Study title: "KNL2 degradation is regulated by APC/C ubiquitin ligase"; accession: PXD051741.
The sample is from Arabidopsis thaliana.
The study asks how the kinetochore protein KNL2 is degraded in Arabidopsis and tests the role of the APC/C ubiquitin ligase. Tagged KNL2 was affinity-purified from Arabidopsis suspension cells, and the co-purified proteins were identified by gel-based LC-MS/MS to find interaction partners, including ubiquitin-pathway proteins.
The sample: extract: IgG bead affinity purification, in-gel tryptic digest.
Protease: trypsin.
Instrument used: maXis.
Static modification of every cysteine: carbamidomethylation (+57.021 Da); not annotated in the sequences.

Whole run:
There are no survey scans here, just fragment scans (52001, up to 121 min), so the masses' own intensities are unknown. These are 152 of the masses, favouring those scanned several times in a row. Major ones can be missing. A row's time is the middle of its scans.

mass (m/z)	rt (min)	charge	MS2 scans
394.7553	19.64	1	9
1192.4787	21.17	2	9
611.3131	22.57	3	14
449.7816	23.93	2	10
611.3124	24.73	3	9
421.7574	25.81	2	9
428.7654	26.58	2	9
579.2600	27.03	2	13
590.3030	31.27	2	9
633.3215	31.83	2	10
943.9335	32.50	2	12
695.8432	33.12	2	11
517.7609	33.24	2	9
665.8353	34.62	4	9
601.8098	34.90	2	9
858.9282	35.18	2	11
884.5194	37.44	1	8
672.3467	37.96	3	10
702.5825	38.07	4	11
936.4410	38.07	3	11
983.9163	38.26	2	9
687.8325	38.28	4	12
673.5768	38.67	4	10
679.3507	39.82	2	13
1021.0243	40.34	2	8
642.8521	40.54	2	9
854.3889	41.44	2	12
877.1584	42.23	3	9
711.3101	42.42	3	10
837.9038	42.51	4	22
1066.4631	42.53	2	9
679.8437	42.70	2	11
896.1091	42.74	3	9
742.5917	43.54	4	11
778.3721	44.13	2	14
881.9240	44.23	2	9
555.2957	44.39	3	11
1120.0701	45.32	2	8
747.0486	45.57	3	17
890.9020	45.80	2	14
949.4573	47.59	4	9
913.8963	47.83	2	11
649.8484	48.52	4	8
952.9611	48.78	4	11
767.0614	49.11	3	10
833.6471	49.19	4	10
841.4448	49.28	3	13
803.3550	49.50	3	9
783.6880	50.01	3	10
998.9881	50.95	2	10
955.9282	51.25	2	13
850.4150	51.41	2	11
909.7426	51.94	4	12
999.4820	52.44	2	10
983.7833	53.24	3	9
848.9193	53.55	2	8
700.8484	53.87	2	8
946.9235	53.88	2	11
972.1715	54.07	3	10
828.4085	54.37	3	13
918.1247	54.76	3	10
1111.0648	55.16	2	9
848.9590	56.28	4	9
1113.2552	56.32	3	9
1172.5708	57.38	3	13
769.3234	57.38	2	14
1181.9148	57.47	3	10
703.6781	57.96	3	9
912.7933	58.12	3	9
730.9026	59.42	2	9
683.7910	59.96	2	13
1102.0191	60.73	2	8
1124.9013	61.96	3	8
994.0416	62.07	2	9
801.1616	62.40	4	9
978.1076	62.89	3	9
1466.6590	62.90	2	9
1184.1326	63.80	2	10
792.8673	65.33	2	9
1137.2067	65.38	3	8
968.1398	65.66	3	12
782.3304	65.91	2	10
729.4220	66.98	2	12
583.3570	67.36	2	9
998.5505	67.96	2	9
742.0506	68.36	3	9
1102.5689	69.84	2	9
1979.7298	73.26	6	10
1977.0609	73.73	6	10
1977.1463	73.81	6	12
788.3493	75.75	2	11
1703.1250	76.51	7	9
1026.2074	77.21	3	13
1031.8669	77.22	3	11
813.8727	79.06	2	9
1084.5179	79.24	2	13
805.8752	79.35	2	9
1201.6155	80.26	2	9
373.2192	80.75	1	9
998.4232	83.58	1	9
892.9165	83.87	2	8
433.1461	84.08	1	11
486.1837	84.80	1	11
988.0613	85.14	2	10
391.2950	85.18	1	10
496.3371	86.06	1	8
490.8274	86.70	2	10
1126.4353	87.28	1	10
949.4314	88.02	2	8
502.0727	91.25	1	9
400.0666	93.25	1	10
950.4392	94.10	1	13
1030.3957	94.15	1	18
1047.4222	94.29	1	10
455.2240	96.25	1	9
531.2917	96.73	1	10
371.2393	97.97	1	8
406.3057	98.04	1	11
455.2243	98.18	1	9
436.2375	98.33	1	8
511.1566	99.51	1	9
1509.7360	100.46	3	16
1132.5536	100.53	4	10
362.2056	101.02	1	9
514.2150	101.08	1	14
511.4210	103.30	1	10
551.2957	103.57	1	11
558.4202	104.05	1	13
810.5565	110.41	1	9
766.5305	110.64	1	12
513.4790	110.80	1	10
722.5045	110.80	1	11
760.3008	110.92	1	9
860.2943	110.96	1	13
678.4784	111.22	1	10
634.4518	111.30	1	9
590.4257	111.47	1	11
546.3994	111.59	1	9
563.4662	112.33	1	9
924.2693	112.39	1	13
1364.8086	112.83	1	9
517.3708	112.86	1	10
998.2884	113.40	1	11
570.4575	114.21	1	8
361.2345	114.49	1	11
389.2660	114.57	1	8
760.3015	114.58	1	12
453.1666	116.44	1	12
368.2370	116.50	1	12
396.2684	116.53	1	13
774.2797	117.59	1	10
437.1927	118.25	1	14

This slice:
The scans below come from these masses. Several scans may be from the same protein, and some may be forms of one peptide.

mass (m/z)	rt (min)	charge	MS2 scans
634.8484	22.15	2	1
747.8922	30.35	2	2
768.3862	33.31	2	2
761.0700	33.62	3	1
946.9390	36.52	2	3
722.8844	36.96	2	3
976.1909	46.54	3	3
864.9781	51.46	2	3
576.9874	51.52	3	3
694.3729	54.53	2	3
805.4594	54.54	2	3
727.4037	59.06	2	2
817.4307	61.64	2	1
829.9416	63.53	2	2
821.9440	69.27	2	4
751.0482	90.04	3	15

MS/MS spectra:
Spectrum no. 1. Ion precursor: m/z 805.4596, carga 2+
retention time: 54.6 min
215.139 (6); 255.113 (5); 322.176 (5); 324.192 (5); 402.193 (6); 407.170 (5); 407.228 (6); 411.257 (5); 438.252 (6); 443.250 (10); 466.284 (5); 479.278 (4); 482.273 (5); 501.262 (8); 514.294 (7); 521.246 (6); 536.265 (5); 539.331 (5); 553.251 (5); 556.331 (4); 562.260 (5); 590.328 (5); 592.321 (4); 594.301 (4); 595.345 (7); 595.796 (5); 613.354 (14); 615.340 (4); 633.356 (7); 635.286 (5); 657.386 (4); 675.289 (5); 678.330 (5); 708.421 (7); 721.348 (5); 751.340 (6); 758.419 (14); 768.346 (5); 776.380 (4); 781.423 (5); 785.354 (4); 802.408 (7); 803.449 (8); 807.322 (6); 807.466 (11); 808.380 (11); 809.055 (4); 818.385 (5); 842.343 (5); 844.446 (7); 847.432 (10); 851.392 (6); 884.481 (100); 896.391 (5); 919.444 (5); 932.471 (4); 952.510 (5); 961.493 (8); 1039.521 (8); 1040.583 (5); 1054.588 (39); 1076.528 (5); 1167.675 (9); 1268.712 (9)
Match: EIVTLGIPSVSPIER - fairly confident
Source protein: Rhodanese-like domain-containing protein 7 (STR7, Q1JPN0)
Peak annotations:
514.294	y4+
884.481	y8+
1054.588	y10+
1167.675	y11+
1268.712	y12+
443.250	b4+
556.331	b5+
613.354	b6+
324.192	b3-H2O+
595.345	b6-H2O+
708.421	b7-H2O+
215.139	a2+

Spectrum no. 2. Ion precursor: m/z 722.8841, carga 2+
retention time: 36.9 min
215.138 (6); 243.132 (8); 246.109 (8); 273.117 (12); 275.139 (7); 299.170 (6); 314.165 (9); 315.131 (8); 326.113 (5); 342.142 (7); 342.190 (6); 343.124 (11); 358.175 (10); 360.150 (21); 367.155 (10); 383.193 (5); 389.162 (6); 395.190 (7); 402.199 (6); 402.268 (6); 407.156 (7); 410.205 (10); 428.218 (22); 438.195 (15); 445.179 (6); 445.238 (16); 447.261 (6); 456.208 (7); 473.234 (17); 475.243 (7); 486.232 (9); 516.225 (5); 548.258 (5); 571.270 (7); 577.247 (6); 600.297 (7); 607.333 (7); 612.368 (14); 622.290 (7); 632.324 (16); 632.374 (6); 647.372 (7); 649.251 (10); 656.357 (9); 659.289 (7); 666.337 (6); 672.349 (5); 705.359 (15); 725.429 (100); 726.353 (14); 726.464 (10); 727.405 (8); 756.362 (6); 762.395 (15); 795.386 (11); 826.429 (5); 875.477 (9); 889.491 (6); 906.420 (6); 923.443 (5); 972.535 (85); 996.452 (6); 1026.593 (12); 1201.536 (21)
Match: SSANLPLDSSALAAK - confident
Source protein: Protein RDM16 (RDM16, Q9C7E7)
Peak annotations:
402.268	y4+
647.372	y7+
762.395	y8+
875.477	y9+
972.535	y10+
246.109	b3+
360.150	b4+
473.234	b5+
342.142	b4-H2O+
343.124	b4-NH3+
456.208	b5-NH3+
666.337	b7-NH3+
445.238	a5+
273.117	SAN internal
299.170	ANL internal
571.270	PLDSSA internal
Further peaks fit a co-eluting peptide: EIYDQYGEDALK, charge 2, m/z 722.33; its peaks: b2+ 243.132, y6+ 632.324, y7+ 795.386, y8+ 923.443, y10+ 1201.536

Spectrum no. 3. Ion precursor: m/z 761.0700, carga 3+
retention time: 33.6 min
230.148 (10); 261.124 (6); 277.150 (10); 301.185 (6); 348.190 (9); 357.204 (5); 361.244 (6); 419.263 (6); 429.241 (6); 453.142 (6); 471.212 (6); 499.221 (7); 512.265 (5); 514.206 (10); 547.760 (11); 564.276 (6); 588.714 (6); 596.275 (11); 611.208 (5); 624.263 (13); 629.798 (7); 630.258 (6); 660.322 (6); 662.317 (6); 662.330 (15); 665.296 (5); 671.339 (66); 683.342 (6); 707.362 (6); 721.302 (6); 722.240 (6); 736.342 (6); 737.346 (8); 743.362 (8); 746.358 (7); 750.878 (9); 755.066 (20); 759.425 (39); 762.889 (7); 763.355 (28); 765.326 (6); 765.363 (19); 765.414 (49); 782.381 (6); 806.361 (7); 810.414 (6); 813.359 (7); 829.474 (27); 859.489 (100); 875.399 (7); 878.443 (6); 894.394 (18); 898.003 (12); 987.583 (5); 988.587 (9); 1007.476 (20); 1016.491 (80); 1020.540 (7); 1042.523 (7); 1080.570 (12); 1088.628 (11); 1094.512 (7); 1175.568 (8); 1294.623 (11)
Match: EIDEHGNVISVTKPSNLSTLK - fairly confident
Source protein: Protein RDM16 (RDM16, Q9C7E7)
Peak annotations:
361.244	y3+
859.489	y8+
987.583	y9+
1088.628	y10+
829.474	y16++
898.003	y17++
624.263	b5+
894.394	b8+
1007.476	b9+
1094.512	b10+
547.760	b10++
1294.623	b12+
1175.568	b11-H2O+
755.066	precursor-H2O+++

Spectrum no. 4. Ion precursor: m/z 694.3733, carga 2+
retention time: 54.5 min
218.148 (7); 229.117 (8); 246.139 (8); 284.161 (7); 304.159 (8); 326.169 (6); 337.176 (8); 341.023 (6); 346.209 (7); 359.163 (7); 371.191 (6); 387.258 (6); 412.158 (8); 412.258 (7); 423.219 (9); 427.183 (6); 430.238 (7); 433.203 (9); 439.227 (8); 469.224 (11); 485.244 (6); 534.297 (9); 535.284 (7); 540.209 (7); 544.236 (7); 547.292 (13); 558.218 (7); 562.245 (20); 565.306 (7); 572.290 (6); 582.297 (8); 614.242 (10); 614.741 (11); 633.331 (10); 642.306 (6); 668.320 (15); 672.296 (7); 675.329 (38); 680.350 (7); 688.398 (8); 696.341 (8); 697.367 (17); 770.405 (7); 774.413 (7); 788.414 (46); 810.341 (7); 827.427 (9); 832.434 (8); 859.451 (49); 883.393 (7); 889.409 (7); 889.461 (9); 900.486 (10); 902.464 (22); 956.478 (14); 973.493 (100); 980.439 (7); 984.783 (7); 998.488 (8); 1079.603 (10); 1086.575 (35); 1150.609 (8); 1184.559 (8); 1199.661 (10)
Match: STLLNALLEEER - confident
Source protein: GTPase Der (ENGA-2, F4KFX1)
Peak annotations:
304.159	y2+
433.203	y3+
562.245	y4+
675.329	y5+
788.414	y6+
859.451	y7+
973.493	y8+
1086.575	y9+
1199.661	y10+
544.236	y4-H2O+
770.405	y6-H2O+
284.161	b3-H2O+

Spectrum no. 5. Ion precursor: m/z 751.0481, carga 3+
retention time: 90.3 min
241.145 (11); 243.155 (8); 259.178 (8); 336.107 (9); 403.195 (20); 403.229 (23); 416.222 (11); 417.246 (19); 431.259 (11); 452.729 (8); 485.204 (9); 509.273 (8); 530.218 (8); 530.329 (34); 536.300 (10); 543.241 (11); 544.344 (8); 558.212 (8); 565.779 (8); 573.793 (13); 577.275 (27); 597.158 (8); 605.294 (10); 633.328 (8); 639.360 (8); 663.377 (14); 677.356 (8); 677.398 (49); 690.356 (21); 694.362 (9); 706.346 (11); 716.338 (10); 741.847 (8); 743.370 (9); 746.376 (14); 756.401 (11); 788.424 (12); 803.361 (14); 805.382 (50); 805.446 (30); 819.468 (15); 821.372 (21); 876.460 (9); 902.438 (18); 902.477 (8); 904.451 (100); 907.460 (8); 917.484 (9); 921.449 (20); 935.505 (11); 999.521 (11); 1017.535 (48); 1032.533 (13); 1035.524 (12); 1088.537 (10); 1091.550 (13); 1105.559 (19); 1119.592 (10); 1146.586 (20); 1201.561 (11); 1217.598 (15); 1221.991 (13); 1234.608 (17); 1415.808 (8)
Match: DAFSVVDAVGQKMGLTSYFSK via the M+1 peak - doubtful
Source protein: Golgin candidate 6 (GC6, B0F9L4), if the peptide is right
Peak annotations:
902.477	y8+
1032.533	y19++
805.382	b8+
904.451	b9+
1217.598	b12+
716.338	b7-H2O+
876.460	a9+

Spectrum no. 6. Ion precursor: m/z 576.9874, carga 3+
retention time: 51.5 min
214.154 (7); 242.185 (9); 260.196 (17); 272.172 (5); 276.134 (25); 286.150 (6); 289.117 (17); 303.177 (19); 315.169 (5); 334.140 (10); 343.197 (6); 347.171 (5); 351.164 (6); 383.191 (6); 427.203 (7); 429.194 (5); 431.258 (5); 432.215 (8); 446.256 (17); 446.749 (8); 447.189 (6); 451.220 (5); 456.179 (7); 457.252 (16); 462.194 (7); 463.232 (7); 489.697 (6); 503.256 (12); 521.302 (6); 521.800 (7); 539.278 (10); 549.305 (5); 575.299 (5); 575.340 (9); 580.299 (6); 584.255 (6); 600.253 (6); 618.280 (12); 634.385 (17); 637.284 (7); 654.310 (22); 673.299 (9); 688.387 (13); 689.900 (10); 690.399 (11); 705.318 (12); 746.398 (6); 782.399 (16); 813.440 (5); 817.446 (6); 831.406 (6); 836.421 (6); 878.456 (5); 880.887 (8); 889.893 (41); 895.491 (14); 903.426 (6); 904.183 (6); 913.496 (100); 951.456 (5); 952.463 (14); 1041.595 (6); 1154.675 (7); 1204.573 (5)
Match: DAFQILKPQLEADLK - confident
Source protein: Protein RDM16 (RDM16, Q9C7E7)
Peak annotations:
260.196	y2+
446.256	y4+
575.299	y5+
688.387	y6+
913.496	y8+
457.252	y8++
1041.595	y9+
521.302	y9++
634.385	y11++
334.140	b3+
462.194	b4+
242.185	y2-H2O+
689.900	y12-NH3++
895.491	b8-H2O+
347.171	AFQ internal
429.194	LEAD internal
539.278	PQLEA internal
654.310	PQLEAD internal
521.800	y9++ iso1
690.399	y12-NH3++ iso1

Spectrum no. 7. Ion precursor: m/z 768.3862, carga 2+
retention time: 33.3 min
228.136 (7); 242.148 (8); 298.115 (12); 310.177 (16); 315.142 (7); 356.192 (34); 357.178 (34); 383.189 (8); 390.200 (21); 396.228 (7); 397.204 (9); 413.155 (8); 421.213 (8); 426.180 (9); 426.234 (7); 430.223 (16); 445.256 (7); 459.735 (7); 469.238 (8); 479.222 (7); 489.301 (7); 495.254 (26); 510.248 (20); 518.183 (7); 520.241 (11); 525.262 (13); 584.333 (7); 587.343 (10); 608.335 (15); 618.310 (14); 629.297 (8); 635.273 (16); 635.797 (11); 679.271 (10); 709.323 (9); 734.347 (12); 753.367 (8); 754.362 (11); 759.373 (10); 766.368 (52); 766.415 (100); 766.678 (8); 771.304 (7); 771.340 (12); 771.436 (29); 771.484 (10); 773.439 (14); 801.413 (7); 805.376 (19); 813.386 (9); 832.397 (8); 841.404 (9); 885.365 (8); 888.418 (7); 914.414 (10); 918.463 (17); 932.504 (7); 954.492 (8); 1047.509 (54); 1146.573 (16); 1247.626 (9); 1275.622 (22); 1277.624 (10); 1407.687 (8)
Match: SRFEDVAIEVENK - confident
Source protein: Protein RDM16 (RDM16, Q9C7E7)
Peak annotations:
390.200	y3+
618.310	y5+
635.273	b5+
734.347	b6+
805.376	b7+
918.463	b8+
459.735	b8++
1047.509	b9+
1146.573	b10+
1275.622	b11+
629.297	b11-H2O++
1247.626	a11+
759.373	precursor-H2O++

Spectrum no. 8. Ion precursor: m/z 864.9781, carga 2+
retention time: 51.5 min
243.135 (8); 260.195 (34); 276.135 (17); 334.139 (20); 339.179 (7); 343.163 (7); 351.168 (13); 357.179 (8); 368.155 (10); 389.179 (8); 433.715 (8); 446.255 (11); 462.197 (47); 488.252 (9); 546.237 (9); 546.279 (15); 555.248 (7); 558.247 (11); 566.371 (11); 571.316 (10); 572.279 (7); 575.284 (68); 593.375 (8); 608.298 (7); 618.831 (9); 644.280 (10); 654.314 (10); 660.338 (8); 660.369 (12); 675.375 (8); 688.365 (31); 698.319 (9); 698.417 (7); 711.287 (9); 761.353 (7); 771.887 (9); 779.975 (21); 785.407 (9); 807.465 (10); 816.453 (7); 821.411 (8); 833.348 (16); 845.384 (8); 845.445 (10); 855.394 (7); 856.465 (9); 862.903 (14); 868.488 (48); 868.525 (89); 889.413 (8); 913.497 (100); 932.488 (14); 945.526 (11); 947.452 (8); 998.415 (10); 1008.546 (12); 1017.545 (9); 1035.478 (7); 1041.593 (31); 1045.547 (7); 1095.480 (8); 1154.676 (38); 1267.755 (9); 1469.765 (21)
The same neutral mass as scan 6, in a different charge state and at about the same time. The peaks in common include scan 6's b3+, b4+, y2+ and y4+.
Match: DAFQILKPQLEADLK - confident
Source protein: Protein RDM16 (RDM16, Q9C7E7)
Peak annotations:
260.195	y2+
446.255	y4+
1267.755	y11+
698.417	y12++
807.465	y14++
334.139	b3+
462.197	b4+
575.284	b5+
688.365	b6+
816.453	b7+
913.497	b8+
1041.593	b9+
1154.676	b10+
1469.765	b13+
558.247	b5-NH3+
660.369	a6+
856.465	precursor-NH3++
243.135	LE internal
276.135	FQ internal

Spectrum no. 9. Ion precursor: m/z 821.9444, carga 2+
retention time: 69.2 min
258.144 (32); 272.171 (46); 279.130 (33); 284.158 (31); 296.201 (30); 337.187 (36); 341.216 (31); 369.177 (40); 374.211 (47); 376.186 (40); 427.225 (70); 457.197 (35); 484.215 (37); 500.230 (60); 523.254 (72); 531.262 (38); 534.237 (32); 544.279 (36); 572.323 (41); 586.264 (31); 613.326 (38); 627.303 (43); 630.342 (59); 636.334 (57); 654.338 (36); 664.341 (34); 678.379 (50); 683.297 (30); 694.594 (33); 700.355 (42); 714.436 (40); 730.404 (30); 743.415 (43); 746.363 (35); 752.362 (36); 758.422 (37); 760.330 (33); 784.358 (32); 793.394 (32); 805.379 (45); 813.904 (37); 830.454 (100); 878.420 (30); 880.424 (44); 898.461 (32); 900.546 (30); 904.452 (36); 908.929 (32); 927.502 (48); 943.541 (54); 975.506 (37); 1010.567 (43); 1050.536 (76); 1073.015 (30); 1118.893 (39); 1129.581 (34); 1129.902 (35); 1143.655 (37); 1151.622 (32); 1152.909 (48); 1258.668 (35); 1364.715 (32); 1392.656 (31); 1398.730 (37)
Match: LDGVDSLLSIVQMPR - confident
Source protein: phosphoribosylaminoimidazole carboxylase (At2g37690, O80937)
Peak annotations:
272.171	y2+
531.262	y4+
630.342	y5+
743.415	y6+
830.454	y7+
943.541	y8+
1143.655	y10+
572.323	y10++
1258.668	y11+
500.230	b5+
700.355	b7+
258.144	a3+
341.216	IVQ internal

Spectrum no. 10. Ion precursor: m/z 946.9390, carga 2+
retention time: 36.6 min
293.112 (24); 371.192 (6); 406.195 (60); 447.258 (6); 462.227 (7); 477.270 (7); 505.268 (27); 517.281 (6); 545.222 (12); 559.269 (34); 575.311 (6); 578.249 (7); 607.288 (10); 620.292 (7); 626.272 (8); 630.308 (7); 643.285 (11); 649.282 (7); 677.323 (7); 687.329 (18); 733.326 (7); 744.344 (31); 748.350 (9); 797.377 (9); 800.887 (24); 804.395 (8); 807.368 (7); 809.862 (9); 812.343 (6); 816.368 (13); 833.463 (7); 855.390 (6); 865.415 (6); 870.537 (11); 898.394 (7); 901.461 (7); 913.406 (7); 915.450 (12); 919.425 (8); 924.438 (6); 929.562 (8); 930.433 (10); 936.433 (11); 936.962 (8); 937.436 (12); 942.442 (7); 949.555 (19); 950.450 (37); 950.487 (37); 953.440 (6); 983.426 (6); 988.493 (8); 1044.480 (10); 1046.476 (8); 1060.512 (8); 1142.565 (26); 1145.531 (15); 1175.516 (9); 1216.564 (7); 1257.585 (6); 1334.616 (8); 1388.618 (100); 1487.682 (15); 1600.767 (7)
Match: YEIVN(deam)GATEVEGAPEDAK - confident
Source protein: Nucleosome assembly protein 1;3 (NAP1;3, Q94K07)
Peak annotations:
462.227	y4+
559.269	y5+
630.308	y6+
687.329	y7+
816.368	y8+
915.450	y9+
1044.480	y10+
1145.531	y11+
1216.564	y12+
1388.618	y14+
1487.682	y15+
744.344	y15++
1600.767	y16+
800.887	y16++
865.415	y17++
293.112	b2+
406.195	b3+
505.268	b4+
620.292	b5+
677.323	b6+
748.350	b7+
1334.616	b13+
477.270	a4+

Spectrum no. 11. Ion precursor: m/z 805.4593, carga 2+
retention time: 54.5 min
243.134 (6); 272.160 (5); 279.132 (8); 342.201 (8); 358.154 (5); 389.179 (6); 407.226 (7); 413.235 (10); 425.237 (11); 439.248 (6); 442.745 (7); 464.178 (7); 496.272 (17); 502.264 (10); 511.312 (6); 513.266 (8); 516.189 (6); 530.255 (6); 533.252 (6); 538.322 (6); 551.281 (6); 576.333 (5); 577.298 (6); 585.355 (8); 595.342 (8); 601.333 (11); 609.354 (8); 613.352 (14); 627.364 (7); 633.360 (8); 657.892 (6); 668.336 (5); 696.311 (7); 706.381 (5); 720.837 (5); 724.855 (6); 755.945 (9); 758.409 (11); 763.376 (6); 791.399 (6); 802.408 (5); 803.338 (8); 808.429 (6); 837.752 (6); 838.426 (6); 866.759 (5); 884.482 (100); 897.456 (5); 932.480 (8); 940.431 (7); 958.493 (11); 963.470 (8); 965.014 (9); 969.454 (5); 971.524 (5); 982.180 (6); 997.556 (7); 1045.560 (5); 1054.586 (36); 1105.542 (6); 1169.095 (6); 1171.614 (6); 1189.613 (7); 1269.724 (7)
Same precursor as scan 1 and at about the same time. The peaks in common include scan 1's b6+, y8+ and y10+.
Match: EIVTLGIPSVSPIER - fairly confident
Source protein: Rhodanese-like domain-containing protein 7 (STR7, Q1JPN0)
Peak annotations:
601.333	y5+
884.482	y8+
442.745	y8++
997.556	y9+
1054.586	y10+
243.134	b2+
342.201	b3+
613.352	b6+
425.237	b4-H2O+
538.322	b5-H2O+
595.342	b6-H2O+
585.355	a6+
272.160	TLG internal

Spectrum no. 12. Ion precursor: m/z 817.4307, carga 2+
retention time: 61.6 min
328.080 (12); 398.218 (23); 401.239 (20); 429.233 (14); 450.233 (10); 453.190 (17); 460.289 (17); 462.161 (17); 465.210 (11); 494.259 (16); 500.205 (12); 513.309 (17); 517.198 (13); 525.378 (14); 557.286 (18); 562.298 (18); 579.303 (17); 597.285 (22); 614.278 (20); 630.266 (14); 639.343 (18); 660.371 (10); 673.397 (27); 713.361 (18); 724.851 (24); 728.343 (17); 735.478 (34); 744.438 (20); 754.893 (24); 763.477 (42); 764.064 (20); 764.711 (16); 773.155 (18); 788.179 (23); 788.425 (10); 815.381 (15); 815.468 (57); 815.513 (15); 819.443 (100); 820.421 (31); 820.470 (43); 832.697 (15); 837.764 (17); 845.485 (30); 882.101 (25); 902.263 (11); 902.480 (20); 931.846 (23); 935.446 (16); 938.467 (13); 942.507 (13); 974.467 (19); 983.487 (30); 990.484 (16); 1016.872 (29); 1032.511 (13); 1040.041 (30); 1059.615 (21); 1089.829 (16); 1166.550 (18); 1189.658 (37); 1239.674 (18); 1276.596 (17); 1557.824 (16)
Match: SAGDIMTLTAAAATALR - fairly confident
Source protein: At5g43870 (FL1, Q9LKC2)
Peak annotations:
460.289	y4+
673.397	y7+
744.438	y8+
845.485	y9+
1059.615	y11+
1032.511	b11+
513.309	y5-H2O+

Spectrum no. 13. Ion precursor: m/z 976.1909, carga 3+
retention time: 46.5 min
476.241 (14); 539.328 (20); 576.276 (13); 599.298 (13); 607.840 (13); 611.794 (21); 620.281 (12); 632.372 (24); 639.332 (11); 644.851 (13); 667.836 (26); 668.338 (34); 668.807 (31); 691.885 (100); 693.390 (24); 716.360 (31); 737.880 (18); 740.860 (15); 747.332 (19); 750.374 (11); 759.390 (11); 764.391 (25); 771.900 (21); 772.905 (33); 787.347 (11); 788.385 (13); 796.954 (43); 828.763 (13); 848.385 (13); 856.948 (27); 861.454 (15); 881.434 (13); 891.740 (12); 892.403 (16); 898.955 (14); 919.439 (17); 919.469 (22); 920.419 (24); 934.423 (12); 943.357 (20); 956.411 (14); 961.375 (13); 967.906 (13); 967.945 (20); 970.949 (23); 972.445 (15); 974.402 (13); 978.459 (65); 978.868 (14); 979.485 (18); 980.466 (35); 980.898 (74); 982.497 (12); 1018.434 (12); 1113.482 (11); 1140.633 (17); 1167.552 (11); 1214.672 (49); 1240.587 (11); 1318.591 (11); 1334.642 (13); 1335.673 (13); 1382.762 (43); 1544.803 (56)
Match: APVSTNTHNVEALPLPAPTPSLSPPPPPK - tentative
Source protein: Transcription factor GTE3, chloroplastic (GTE3, Q9S7T1), if the peptide is right
Peak annotations:
632.372	y6+
1214.672	y12+
607.840	y12++
1382.762	y14+
691.885	y14++
796.954	y16++
667.836	b13++
716.360	b14++
1544.803	b15+
772.905	b15++
856.948	b17++
764.391	b15-NH3++
668.338	b13++ iso1

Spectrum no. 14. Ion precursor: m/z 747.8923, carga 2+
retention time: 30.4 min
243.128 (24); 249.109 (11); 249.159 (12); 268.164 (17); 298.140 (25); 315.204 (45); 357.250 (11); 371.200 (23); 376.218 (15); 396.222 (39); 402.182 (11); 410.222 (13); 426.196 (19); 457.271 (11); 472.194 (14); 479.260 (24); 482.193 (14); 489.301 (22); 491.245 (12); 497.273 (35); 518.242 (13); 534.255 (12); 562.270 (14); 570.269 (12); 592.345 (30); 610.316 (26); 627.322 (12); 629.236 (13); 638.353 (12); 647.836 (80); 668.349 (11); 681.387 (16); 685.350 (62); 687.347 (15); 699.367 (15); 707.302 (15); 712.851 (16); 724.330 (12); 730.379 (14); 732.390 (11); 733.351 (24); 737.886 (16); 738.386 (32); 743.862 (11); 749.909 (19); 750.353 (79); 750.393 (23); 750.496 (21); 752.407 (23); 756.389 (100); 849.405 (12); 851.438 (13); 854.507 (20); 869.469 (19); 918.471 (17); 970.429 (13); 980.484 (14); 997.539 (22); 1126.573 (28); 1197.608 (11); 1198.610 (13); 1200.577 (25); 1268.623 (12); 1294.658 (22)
Match: SLPAEQLAGPSEPAK - confident
Source protein: NADPH:adrenodoxin oxidoreductase, mitochondrial (AT9943_LOCUS17308, A0A7G2F2M8)
Peak annotations:
315.204	y3+
685.350	y7+
756.389	y8+
869.469	y9+
997.539	y10+
1126.573	y11+
1197.608	y12+
1294.658	y13+
647.836	y13++
610.316	y6-H2O+
738.386	y8-H2O+
298.140	PAE internal
426.196	PAEQ internal
1198.610	y12+ iso1

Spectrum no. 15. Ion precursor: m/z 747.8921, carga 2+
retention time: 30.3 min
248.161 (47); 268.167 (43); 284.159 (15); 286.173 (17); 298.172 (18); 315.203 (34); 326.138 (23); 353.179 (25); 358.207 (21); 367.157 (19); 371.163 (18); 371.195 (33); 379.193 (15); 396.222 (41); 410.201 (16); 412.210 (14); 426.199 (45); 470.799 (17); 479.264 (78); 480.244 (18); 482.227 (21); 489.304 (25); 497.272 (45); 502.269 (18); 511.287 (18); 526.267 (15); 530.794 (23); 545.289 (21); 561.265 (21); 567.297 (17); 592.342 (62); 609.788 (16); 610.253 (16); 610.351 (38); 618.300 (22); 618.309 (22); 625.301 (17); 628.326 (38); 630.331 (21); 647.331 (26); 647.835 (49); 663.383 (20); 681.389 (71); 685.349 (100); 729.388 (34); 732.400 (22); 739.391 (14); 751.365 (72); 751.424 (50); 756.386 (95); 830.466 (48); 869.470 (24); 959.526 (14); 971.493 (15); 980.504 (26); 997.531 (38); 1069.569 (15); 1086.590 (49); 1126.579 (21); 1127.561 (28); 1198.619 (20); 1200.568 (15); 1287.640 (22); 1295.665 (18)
The same precursor as scan 14 and at about the same time. Shared peaks include scan 14's y3+, y7+, y8+, y9+, y10+, y11+ and y13++.
Match: SLPAEQLAGPSEPAK - confident
Source protein: NADPH:adrenodoxin oxidoreductase, mitochondrial (AT9943_LOCUS17308, A0A7G2F2M8)
Peak annotations:
315.203	y3+
628.326	y6+
685.349	y7+
756.386	y8+
869.470	y9+
997.531	y10+
1126.579	y11+
647.835	y13++
298.172	b3+
739.391	b7+
980.504	y10-NH3+
480.244	b5-H2O+
426.199	PAEQ internal

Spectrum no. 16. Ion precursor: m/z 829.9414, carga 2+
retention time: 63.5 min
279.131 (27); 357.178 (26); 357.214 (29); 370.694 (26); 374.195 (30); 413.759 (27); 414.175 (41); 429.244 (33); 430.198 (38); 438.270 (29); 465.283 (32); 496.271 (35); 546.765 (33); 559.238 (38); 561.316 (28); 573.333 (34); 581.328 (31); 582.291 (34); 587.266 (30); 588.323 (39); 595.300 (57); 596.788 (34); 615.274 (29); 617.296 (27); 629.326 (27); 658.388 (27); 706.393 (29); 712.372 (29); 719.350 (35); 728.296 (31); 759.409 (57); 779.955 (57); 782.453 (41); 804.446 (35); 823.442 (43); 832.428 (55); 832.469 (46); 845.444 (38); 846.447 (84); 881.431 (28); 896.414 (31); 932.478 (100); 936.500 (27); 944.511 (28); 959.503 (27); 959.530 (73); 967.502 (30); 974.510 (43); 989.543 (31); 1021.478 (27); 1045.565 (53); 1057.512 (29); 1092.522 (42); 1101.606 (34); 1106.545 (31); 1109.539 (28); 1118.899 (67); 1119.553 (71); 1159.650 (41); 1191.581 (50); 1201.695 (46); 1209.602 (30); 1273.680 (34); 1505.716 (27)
Against scan 9, the neutral mass is about 15.99 Da heavier. Moved by the same mass: scan 9's y6+ to 759.409, y7+ to 846.447, y8+ to 959.530, y10+ to 1159.650.
Match: LDGVDSLLSIVQM(ox)PR - fairly confident
Source protein: phosphoribosylaminoimidazole carboxylase (At2g37690, O80937)
Peak annotations:
759.409	y6+
846.447	y7+
959.530	y8+
1159.650	y10+
587.266	b6+
782.453	y7-CH4SO+
629.326	y11-NH3++

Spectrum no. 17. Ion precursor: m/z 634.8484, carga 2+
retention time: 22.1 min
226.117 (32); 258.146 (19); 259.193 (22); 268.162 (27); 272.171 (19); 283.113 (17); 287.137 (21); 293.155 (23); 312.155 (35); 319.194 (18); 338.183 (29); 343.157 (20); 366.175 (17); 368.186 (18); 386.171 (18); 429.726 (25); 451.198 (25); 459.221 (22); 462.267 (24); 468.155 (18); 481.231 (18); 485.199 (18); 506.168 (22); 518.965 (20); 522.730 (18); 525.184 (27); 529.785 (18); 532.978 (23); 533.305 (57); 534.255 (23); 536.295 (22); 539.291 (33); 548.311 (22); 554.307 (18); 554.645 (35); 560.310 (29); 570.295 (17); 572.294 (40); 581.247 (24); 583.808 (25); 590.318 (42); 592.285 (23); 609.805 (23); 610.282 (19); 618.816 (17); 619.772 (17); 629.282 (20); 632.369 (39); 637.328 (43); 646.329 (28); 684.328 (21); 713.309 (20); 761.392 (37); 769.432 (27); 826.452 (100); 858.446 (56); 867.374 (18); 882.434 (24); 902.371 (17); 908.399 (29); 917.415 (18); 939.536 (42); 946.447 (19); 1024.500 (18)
Match: VTELGHVASTVR - confident
Source protein: Transcription factor GTE3, chloroplastic (GTE3, Q9S7T1)
Peak annotations:
462.267	y4+
533.305	y5+
632.369	y6+
769.432	y7+
826.452	y8+
939.536	y9+
637.328	b6+
312.155	b3-H2O+
258.146	VAS internal

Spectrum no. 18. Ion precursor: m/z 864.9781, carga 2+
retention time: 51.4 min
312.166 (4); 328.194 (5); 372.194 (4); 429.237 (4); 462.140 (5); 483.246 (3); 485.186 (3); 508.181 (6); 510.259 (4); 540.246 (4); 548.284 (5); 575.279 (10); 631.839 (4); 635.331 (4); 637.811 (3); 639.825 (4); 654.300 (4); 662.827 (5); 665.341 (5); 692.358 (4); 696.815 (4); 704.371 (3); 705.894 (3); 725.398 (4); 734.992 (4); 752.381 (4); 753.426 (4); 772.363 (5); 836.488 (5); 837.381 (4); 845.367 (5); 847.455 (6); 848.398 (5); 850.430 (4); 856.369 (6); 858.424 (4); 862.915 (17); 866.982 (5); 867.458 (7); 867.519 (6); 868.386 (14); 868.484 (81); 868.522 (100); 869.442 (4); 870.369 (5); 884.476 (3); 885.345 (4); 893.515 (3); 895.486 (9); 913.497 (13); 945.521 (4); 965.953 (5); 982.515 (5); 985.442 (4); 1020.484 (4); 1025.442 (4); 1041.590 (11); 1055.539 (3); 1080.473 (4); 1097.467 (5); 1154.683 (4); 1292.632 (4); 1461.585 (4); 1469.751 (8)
Same precursor as scan 8 and at about the same time. Shared peaks include that scan's b5+, b8+, b9+ and b13+.
Match: DAFQILKPQLEADLK - fairly confident
Source protein: Protein RDM16 (RDM16, Q9C7E7)
Peak annotations:
1154.683	y10+
575.279	b5+
913.497	b8+
1041.590	b9+
1469.751	b13+
429.237	y4-NH3+
895.486	y8-H2O+

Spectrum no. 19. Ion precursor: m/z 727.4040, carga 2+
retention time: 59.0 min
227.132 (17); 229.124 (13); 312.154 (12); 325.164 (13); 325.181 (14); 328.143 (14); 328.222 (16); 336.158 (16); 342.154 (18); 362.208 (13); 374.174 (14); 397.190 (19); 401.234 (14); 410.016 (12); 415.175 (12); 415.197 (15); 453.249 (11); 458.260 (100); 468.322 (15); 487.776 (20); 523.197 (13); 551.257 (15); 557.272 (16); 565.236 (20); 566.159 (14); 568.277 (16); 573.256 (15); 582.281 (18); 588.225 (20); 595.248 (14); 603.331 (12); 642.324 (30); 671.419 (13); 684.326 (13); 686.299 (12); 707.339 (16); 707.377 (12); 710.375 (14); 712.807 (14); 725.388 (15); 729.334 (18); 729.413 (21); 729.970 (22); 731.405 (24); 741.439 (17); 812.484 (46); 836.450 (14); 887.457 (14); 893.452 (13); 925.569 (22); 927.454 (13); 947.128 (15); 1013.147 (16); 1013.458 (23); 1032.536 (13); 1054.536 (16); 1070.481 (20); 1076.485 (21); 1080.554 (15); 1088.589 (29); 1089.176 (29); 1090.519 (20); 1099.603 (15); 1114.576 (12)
Match: EVWNIAAVIPVDK - fairly confident
Source protein: At5g43870 (FL1, Q9LKC2)
Peak annotations:
458.260	y4+
812.484	y8+
925.569	y9+
415.197	b3+
642.324	b5+
397.190	b3-H2O+
312.154	PVD internal

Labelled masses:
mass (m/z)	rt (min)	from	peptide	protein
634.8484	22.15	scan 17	VTELGHVASTVR	GTE3
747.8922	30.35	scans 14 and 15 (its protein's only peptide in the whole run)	SLPAEQLAGPSEPAK	NADPH:adrenodoxin oxidoreductase, mitochondrial (A0A7G2F2M8) (rests on one peptide)
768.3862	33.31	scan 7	SRFEDVAIEVENK	RDM16
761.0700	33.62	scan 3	EIDEHGNVISVTKPSNLSTLK	RDM16
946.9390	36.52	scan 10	YEIVN(deam)GATEVEGAPEDAK	NAP1;3
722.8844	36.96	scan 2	SSANLPLDSSALAAK	RDM16
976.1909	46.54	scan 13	APVSTNTHNVEALPLPAPTPSLSPPPPPK (uncertain)	GTE3, if the peptide is right
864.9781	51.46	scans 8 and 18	DAFQILKPQLEADLK	RDM16
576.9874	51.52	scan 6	DAFQILKPQLEADLK	RDM16
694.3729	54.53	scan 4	STLLNALLEEER	ENGA-2
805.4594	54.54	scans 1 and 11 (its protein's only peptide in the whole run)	EIVTLGIPSVSPIER	STR7 (rests on one peptide)
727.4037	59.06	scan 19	EVWNIAAVIPVDK	FL1
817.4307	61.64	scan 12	SAGDIMTLTAAAATALR	FL1
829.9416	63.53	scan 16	LDGVDSLLSIVQM(ox)PR	phosphoribosylaminoimidazole carboxylase (O80937)
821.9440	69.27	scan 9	LDGVDSLLSIVQMPR	phosphoribosylaminoimidazole carboxylase (O80937)
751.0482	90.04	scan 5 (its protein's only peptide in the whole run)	DAFSVVDAVGQKMGLTSYFSK via the M+1 peak (only a guess)	GC6, if the peptide is right (rests on one peptide)

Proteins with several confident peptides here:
- Scans 2, 3, 6, 7, 8 and 18: 4 peptides of Protein RDM16 (RDM16, Q9C7E7). These scans cover residues 128-140, 219-233, 359-379 and 388-402 of its 786 residues.
- Scans 12 and 19: 2 peptides of At5g43870 (FL1, Q9LKC2). These scans cover residues 266-282 and 294-306 of its 453 residues.